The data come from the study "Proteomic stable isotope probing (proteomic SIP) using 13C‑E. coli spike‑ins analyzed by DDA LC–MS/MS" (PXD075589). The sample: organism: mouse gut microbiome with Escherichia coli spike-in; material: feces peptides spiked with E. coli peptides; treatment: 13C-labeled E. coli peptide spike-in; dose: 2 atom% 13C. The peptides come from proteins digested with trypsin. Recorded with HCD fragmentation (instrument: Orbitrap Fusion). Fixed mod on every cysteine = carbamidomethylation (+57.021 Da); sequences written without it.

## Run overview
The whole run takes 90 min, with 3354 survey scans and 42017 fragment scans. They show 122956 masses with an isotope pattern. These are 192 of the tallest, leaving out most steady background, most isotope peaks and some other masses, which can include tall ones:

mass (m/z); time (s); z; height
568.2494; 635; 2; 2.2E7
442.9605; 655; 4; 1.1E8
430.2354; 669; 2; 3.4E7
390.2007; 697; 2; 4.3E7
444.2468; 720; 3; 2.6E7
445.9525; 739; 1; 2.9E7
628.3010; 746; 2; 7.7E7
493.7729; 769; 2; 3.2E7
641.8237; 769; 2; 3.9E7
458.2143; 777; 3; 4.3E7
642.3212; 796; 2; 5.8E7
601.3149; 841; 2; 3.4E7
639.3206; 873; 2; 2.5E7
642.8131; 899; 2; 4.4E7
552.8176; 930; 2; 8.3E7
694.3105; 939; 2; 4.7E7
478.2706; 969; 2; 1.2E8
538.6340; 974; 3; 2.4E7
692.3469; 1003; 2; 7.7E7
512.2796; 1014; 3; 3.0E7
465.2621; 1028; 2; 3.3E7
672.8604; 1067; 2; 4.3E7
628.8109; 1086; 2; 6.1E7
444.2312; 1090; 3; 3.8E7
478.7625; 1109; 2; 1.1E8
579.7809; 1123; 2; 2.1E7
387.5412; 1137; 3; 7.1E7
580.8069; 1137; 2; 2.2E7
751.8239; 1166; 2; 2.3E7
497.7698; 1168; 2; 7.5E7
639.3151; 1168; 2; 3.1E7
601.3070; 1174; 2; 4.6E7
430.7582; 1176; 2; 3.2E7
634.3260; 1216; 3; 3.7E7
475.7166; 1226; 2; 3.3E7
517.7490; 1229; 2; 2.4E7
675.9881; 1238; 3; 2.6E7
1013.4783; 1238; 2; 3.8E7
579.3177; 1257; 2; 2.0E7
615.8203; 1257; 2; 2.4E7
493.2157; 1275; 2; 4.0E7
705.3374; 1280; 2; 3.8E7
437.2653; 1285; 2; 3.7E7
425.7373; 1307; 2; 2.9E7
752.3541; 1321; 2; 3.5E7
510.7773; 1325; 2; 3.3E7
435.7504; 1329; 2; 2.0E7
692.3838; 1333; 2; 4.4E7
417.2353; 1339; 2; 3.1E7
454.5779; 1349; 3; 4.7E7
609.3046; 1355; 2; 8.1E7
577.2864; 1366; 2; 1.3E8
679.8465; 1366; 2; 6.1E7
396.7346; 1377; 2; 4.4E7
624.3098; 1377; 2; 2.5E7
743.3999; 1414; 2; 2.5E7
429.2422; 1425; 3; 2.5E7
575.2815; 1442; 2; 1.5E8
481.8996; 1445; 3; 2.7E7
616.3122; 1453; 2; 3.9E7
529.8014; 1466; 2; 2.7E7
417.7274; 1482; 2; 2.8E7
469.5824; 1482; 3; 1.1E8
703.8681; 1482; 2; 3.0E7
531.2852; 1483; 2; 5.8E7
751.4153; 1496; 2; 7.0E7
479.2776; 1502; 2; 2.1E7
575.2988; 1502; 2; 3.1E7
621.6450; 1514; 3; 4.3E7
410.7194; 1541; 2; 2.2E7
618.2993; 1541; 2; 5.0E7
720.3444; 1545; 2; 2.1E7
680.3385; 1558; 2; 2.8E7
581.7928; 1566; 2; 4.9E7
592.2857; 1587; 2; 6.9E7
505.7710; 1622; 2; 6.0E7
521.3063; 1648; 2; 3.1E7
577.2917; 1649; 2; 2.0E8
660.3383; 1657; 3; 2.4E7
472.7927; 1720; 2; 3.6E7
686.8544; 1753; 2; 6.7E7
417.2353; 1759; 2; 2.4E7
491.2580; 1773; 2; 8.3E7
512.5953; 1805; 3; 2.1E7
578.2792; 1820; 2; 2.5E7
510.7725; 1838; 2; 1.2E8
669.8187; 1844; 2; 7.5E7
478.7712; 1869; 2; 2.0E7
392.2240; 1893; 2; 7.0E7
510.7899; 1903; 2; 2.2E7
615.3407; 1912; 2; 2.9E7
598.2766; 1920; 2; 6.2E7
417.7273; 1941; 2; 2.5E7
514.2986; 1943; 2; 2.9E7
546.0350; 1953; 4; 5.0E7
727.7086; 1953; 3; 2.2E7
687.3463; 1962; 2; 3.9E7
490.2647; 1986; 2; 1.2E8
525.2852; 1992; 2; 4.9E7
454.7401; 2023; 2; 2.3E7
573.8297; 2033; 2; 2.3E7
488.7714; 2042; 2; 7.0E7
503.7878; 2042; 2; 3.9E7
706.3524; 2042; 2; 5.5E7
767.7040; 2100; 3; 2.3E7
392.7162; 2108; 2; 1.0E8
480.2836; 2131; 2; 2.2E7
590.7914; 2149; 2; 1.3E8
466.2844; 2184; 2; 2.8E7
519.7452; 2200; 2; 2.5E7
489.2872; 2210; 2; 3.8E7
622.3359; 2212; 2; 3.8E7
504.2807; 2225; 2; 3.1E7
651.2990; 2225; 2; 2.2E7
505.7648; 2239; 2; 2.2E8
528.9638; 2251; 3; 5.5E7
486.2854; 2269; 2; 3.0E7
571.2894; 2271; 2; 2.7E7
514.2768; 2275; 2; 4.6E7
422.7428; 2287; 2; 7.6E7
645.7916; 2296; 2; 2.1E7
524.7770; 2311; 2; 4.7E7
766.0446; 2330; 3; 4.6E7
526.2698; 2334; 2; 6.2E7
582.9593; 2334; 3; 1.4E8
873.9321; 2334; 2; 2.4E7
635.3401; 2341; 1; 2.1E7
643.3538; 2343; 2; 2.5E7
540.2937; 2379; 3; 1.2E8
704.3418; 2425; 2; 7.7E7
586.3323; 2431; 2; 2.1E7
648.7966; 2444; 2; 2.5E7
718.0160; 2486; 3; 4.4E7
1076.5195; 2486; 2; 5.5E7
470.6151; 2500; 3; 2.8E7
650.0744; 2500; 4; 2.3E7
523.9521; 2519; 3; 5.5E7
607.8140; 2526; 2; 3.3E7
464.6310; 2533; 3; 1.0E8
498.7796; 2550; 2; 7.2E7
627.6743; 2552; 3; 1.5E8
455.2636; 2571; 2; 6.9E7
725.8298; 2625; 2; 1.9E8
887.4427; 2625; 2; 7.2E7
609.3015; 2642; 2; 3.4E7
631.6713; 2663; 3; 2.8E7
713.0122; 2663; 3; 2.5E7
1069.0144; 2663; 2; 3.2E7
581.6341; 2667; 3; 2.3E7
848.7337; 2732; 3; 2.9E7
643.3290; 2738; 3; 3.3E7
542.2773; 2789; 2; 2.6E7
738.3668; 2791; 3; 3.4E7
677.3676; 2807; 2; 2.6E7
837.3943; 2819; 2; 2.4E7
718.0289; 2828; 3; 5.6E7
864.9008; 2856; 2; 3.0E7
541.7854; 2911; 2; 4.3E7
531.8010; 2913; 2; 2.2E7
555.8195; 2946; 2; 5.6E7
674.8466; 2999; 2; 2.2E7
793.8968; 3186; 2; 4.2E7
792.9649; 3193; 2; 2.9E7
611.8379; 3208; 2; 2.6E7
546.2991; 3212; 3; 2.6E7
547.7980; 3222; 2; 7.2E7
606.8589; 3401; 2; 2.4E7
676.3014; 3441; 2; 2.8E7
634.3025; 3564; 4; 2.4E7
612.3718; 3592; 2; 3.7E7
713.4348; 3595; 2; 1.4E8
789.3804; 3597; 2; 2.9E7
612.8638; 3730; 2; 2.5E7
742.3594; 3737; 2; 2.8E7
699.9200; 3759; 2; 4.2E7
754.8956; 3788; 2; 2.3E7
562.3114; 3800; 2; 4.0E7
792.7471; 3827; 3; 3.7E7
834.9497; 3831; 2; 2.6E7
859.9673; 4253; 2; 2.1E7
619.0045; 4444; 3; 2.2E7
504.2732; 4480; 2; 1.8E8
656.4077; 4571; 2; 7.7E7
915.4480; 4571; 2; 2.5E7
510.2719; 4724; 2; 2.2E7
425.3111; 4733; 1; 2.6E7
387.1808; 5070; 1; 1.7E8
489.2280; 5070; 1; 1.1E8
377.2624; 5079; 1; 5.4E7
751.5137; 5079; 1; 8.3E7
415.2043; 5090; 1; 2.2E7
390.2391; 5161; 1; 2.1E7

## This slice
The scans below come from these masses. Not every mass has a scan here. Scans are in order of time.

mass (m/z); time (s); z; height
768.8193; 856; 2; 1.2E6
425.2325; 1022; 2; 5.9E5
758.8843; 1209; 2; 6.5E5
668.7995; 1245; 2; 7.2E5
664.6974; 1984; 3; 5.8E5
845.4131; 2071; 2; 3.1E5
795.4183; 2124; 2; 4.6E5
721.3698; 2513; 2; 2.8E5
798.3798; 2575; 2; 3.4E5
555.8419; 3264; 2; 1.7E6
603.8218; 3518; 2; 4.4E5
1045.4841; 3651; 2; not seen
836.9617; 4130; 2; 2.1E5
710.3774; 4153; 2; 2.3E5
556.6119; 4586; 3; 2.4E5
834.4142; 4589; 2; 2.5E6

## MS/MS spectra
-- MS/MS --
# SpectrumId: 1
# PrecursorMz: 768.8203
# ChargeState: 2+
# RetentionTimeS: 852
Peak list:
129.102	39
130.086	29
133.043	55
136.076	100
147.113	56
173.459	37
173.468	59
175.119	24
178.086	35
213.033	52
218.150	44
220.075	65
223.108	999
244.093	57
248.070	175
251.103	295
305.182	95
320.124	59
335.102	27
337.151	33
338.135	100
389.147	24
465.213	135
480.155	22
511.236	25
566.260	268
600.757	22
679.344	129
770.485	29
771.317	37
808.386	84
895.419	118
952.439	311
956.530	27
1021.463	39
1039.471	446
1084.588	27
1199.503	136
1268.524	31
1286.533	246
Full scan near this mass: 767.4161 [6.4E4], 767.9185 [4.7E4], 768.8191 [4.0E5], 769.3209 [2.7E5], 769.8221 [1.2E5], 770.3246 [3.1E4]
Fragment matches: 147.113 y1 +K; 218.150 y2 +A; 305.182 y3 +S; 465.213 y4 +C; 566.260 y5 +T; 679.344 y6 +I; 808.386 y7 +E; 895.419 y8 +S; 952.439 y9 +G; 1039.471 y10 +S; 1199.503 y11 +C; 1286.533 y12 +S; 251.103 b2 +SY; 338.135 b3 +S; 129.102 y1-H2O; 130.086 y1-NH3; 1021.463 y10-H2O; 511.236 y10-H2O 2+; 1268.524 y12-H2O; 320.124 b3-H2O; 480.155 b4-H2O; 223.108 a2; 220.075 SC-CO internal; 248.070 SC internal; 335.102 SCS internal; 133.043 C(cam) immonium; 136.076 Y immonium
Peptide: SYSCSGSEITCSAK
Match probability: 0.99

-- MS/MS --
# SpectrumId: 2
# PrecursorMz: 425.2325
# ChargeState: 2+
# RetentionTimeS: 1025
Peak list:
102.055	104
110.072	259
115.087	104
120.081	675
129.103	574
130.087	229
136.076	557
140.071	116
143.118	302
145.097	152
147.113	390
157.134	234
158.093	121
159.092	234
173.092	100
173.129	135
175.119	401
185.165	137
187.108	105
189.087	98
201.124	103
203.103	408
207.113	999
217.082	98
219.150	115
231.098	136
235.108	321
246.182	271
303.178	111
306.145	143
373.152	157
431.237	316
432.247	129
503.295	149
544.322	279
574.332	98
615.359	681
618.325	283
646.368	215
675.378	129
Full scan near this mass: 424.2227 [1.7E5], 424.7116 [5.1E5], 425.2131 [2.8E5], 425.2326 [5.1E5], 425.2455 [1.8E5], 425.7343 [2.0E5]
Fragment matches: 175.119 y1 +R; 303.178 y3 +AG; 431.237 y4 +Q; 544.322 y5 +I; 615.359 y6 +A; 235.108 b2 +SF; 306.145 b3 +A; 618.325 b6 +IQA; 158.093 y1-NH3; 207.113 a2; 120.081 F immonium
Peptide: SFAIQAGR
Match probability: 0.90

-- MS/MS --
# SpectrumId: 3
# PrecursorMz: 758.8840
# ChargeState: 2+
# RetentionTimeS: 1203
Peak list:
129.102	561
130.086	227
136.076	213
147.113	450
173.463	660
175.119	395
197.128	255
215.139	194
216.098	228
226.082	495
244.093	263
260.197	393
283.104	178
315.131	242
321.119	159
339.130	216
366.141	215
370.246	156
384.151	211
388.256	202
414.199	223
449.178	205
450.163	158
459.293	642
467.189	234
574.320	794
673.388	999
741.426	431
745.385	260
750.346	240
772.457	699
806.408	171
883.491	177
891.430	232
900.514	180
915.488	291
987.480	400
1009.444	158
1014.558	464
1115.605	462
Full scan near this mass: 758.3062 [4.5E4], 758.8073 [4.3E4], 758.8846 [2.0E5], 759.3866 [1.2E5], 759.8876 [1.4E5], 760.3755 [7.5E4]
Fragment matches: 147.113 y1 +K; 260.197 y2 +I; 388.256 y3 +Q; 459.293 y4 +A; 574.320 y5 +D; 673.388 y6 +V; 772.457 y7 +V; 900.514 y8 +Q; 1014.558 y9 +N; 1115.605 y10 +T; 244.093 b2 +EN; 129.102 y1-H2O; 130.086 y1-NH3; 370.246 y3-H2O; 883.491 y8-NH3; 226.082 b2-H2O; 283.104 b3-H2O; 384.151 b4-H2O; 216.098 a2; 315.131 DAQ internal; 414.199 VDAQ internal
Peptide: ENGTTNQVVDAQIK
Match probability: 0.99

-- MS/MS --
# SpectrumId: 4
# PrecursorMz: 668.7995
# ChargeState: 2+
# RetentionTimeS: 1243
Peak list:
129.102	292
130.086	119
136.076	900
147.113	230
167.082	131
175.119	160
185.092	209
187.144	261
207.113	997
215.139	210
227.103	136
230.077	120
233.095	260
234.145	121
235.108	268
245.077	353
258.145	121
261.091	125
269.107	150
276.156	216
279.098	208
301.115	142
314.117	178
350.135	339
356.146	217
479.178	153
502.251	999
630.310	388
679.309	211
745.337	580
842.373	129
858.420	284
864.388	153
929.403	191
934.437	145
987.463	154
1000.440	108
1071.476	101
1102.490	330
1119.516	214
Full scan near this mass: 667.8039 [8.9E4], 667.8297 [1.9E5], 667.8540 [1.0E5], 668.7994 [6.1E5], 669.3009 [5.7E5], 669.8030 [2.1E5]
Fragment matches: 147.113 y1 +K; 276.156 y2 +E; 502.251 y4 +PE; 630.310 y6 +GA; 745.337 y7 +D; 858.420 y8 +I; 987.463 y9 +E; 1102.490 y10 +D; 235.108 b2 +AY; 350.135 b3 +D; 479.178 b4 +E; 129.102 y1-H2O; 130.086 y1-NH3; 258.145 y2-H2O; 207.113 a2; 227.103 PE internal; 245.077 DE internal; 279.098 YD internal; 356.146 PEE internal; 136.076 Y immonium
Peptide: AYDEIDGAPEEK
Match probability: 0.99

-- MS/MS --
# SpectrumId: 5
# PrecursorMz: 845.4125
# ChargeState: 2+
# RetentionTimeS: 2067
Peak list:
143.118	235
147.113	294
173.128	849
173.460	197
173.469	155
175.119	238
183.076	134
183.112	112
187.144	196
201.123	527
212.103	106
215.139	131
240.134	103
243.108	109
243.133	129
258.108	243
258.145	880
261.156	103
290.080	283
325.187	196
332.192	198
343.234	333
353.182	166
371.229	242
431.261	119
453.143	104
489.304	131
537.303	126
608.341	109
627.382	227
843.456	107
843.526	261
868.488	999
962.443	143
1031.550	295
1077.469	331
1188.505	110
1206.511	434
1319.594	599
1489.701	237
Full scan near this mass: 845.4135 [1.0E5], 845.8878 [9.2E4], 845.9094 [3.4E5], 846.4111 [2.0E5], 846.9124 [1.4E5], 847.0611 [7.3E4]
Fragment matches: 147.113 y1 +K; 489.304 y4 +QTI; 962.443 y8; 1077.469 y9 +D; 1206.511 y10 +E; 1319.594 y11 +I; 1489.701 y13 +GI; 201.123 b2 +TV; 258.145 b3 +G; 371.229 b4 +I; 343.234 y3-H2O; 1188.505 y10-H2O; 183.112 b2-H2O; 240.134 b3-H2O; 173.128 a2; 187.144 TI-CO internal; 215.139 TI internal; 243.133 IE internal
Peptide: TVGIIEDNDEDQTIK
Match probability: 0.99

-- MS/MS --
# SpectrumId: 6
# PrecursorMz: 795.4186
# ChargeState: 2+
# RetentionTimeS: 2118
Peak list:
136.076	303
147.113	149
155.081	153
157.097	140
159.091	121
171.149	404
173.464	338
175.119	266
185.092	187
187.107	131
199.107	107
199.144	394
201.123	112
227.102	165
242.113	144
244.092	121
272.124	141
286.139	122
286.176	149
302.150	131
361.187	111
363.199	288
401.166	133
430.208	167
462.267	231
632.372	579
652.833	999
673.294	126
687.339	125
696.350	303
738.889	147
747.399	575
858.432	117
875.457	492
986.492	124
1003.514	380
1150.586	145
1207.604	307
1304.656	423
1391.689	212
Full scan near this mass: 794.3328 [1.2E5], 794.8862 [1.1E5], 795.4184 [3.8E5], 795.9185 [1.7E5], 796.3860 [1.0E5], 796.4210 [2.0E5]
Fragment matches: 175.119 y1 +R; 363.199 y3 +TS; 462.267 y4 +V; 632.372 y6 +GI; 747.399 y7 +N[+0.9840]; 875.457 y8 +Q; 1003.514 y9 +Q; 1150.586 y10 +F; 1207.604 y11 +G; 1304.656 y12 +P; 652.833 y12 2+; 1391.689 y13 +S; 696.350 y13 2+; 199.144 b2 +VV; 286.176 b3 +S; 858.432 y8-NH3; 986.492 y9-NH3; 687.339 y13-H2O 2+; 171.149 a2; 155.081 PG internal; 157.097 SP-CO internal; 185.092 SP internal; 187.107 VS internal; 201.123 VT internal; 242.113 SPG internal; 244.092 QN[+0.9840] internal; 286.139 N[+0.9840]GI internal; 302.150 PGF internal; 430.208 PGFQ internal; 673.294 PGFQQN[+0.9840] internal
Peptide: VVSPGFQQN[+0.9840]GIVTSR
Match probability: 0.99

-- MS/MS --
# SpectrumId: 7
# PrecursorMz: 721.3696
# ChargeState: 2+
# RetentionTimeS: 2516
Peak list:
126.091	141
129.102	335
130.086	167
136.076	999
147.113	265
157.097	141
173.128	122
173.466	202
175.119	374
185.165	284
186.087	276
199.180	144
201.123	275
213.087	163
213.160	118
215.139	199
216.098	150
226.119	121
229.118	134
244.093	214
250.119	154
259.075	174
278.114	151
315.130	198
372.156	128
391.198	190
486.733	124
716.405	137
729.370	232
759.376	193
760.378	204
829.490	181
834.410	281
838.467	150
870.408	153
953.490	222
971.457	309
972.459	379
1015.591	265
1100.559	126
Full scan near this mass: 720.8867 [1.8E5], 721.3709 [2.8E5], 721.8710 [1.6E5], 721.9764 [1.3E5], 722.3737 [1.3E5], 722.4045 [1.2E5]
Fragment matches: 147.113 y1 +K; 838.467 y7; 953.490 y8 +D; 1100.559 y9 +F; 157.097 b2 +VG; 130.086 y1-NH3; 129.102 a2; 136.076 Y immonium
Peptide: VGANFDYSVQTIK
Match probability: 0.90

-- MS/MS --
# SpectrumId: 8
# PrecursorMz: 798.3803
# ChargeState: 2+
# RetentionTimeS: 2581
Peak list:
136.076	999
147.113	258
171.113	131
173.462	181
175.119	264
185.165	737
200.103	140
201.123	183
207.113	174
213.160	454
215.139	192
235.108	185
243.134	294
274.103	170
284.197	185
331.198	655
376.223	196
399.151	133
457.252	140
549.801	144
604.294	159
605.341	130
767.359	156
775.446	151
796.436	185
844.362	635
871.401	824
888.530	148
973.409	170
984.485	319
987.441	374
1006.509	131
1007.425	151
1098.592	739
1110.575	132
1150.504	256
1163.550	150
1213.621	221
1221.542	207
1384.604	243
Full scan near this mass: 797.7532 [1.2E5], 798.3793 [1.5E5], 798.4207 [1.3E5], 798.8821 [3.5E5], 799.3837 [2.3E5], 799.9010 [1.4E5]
Fragment matches: 175.119 y1 +R; 844.362 y7; 1007.425 y8 +Y; 213.160 b2 +VL; 185.165 a2; 136.076 Y immonium
Peptide: VLGATFYPGPECER
Match probability: 0.70

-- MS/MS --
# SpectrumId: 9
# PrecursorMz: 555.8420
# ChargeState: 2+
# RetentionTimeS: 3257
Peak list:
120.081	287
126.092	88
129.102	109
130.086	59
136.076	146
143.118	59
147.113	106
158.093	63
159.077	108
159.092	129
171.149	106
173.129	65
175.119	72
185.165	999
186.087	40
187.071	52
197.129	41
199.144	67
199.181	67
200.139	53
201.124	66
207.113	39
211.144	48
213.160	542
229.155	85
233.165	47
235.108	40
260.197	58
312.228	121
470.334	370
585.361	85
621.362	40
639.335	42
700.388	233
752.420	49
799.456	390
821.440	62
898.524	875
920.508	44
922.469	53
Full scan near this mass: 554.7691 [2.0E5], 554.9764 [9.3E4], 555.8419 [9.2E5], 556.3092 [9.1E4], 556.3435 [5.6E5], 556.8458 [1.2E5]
Fragment matches: 147.113 y1 +K; 260.197 y2 +L; 470.334 y4 +PL; 585.361 y5 +D; 700.388 y6 +D; 799.456 y7 +V; 898.524 y8 +V; 213.160 b2 +VI; 312.228 b3 +V; 129.102 y1-H2O; 130.086 y1-NH3; 185.165 a2; 171.149 VV-CO internal; 199.144 VV internal; 211.144 PL internal
Peptide: VIVVDDPLLK
Match probability: 0.99

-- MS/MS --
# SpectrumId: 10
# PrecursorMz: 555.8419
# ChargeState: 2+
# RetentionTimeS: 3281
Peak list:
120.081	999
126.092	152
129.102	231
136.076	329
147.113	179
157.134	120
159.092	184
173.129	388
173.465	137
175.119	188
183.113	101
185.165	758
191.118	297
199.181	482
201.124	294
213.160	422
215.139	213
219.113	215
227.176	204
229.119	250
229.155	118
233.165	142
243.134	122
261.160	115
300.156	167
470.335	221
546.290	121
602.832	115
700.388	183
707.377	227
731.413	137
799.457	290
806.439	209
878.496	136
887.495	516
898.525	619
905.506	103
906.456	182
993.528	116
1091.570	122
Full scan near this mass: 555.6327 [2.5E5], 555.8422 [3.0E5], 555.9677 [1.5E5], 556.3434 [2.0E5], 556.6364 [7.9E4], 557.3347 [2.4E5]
Same precursor as scan 9 and at about the same time. The peaks in common include scan 9's b2, y1, y4, y6, y7 and y8.
Fragment matches: 147.113 y1 +K; 470.335 y4 +PLL; 700.388 y6 +DD; 799.457 y7 +V; 898.525 y8 +V; 213.160 b2 +VI; 129.102 y1-H2O; 185.165 a2
Peptide: VIVVDDPLLK
Match probability: 0.99

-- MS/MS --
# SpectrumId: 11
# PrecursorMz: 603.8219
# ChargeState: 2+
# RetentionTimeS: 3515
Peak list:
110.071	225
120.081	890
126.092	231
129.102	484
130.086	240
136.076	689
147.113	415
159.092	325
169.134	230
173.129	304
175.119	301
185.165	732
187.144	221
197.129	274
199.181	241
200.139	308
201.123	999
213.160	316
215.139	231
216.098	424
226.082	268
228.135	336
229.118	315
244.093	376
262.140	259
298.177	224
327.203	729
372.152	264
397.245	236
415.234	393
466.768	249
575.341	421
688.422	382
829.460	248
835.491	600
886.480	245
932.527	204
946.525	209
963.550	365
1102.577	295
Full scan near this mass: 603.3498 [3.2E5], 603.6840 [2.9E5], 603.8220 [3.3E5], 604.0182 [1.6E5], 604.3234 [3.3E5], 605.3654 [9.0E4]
Fragment matches: 147.113 y1 +K; 262.140 y2 +D; 575.341 y5 +SLL; 688.422 y6 +L; 835.491 y7 +F; 963.550 y8 +Q; 244.093 b2 +NE; 372.152 b3 +Q; 129.102 y1-H2O; 130.086 y1-NH3; 946.525 y8-NH3; 226.082 b2-H2O; 216.098 a2; 120.081 F immonium
Peptide: NEQFLSLLDK
Match probability: 0.99

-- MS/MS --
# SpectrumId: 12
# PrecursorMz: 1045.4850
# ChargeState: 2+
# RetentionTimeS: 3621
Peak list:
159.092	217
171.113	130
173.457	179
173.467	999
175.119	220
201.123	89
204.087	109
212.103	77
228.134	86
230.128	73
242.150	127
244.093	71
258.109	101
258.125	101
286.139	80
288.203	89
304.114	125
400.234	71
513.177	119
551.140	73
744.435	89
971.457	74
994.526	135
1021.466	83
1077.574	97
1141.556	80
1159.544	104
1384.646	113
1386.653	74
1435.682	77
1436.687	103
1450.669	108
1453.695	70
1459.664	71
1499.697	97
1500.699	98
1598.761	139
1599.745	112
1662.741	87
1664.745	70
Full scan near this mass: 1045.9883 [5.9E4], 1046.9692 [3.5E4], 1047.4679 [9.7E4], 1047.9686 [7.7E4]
Fragment matches: 175.119 y1 +R; 288.203 y2 +I; 744.435 y6; 994.526 y8 +SY; 1141.556 y9 +M[+15.9949]; 1384.646 y11 +NE; 1662.741 y13 +YD; 171.113 b2 +VA; 242.150 b3 +A; 1077.574 y9-CH4SO; 1435.682 y12-CH4SO; 159.092 W immonium; 1436.687 y12-CH4SO isotope
Peptide: VAAWYDNEM[+15.9949]SYTNQLIR
Match probability: 0.99

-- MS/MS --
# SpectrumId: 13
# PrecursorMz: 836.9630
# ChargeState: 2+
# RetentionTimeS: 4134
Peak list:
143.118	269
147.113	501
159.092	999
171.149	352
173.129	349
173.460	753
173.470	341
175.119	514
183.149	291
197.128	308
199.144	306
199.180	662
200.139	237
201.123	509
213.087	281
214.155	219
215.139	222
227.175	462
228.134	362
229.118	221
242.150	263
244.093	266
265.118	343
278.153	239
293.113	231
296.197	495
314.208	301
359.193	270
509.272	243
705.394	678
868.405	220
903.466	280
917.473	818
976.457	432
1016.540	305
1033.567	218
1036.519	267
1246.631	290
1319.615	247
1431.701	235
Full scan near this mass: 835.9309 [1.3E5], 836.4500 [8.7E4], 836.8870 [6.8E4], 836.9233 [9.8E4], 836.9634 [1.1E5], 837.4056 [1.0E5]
Fragment matches: 147.113 y1 +K; 509.272 y4 +FSQ; 705.394 y6 +PV; 917.473 y8 +PD; 1016.540 y9 +V; 1246.631 y11 +TE; 227.175 b2 +LL; 314.208 b3 +S; 296.197 b3-H2O; 199.180 a2
Peptide: LLSITEVPDPVFSQK
Match probability: 0.99

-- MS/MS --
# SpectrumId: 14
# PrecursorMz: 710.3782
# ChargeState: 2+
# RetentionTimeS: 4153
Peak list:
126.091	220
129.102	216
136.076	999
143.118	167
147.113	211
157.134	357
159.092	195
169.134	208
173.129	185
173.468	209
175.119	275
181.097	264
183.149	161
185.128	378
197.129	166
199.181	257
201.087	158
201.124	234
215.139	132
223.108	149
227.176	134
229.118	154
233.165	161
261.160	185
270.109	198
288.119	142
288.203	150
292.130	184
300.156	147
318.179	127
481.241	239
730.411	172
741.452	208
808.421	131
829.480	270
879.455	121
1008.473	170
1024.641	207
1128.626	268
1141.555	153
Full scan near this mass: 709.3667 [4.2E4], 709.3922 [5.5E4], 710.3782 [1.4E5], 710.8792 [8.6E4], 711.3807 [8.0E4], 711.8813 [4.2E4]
Fragment matches: 175.119 y1 +R; 288.203 y2 +L; 730.411 y6; 829.480 y7 +V; 1128.626 y10 +DAL; 292.130 b2 +YQ; 300.156 DAL internal; 136.076 Y immonium
Peptide: YQDALVELAELR
Match probability: 0.90

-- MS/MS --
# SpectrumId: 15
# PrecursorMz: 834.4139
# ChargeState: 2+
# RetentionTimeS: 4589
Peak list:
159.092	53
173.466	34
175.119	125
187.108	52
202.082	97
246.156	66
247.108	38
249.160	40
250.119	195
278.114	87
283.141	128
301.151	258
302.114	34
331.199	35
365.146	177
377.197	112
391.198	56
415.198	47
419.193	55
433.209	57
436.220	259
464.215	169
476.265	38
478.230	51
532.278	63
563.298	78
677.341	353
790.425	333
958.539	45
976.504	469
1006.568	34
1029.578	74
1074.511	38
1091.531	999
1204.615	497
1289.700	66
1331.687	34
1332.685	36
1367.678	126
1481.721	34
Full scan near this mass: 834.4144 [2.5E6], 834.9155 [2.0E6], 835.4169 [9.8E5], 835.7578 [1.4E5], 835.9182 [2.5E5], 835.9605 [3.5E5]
Fragment matches: 175.119 y1 +R; 246.156 y2 +A; 377.197 y3 +M; 476.265 y4 +V; 563.298 y5 +S; 677.341 y6 +N; 790.425 y7 +I; 976.504 y8 +W; 1091.531 y9 +D; 1204.615 y10 +I; 1367.678 y11 +Y; 1481.721 y12 +N; 187.108 b2 +VS; 301.151 b3 +N; 464.215 b4 +Y; 1074.511 y9-NH3; 283.141 b3-H2O; 436.220 a4; 202.082 SN internal; 250.119 NY-CO internal; 278.114 NY internal; 302.114 DW internal; 365.146 SNY internal; 391.198 NYI internal; 415.198 IDW internal; 478.230 SNYI internal; 159.092 W immonium
Peptide: VSNYIDWINSVMAR
Match probability: 0.99

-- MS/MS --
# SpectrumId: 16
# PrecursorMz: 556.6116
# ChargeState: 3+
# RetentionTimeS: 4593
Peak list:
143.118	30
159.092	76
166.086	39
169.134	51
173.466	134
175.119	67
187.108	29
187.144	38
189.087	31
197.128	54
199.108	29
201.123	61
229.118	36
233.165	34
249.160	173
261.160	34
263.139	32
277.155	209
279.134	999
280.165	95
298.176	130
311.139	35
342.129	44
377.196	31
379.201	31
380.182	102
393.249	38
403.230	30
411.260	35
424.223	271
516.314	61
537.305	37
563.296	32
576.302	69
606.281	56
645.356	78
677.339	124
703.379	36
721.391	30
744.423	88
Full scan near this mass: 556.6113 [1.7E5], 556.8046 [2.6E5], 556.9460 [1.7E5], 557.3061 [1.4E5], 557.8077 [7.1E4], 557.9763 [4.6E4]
Same neutral mass as scan 15, at another charge and at about the same time. The peaks in common include scan 15's b2, y1, y3, y5 and y6.
Fragment matches: 175.119 y1 +R; 377.196 y3 +MA; 563.296 y5 +SV; 677.339 y6 +N; 187.108 b2 +VS; 159.092 W immonium
Peptide: VSNYIDWINSVMAR
Match probability: 0.90

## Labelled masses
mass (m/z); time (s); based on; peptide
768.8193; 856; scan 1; SYSCSGSEITCSAK
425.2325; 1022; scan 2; SFAIQAGR
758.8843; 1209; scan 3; ENGTTNQVVDAQIK
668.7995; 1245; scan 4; AYDEIDGAPEEK
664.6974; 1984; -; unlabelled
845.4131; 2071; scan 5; TVGIIEDNDEDQTIK
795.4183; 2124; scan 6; VVSPGFQQN[+0.9840]GIVTSR
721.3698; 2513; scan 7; VGANFDYSVQTIK
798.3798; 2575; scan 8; VLGATFYPGPECER (uncertain)
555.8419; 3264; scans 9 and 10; VIVVDDPLLK
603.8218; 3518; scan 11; NEQFLSLLDK
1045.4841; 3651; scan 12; VAAWYDNEM[+15.9949]SYTNQLIR
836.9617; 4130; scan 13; LLSITEVPDPVFSQK
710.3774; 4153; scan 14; YQDALVELAELR
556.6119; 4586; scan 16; VSNYIDWINSVMAR
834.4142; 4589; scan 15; VSNYIDWINSVMAR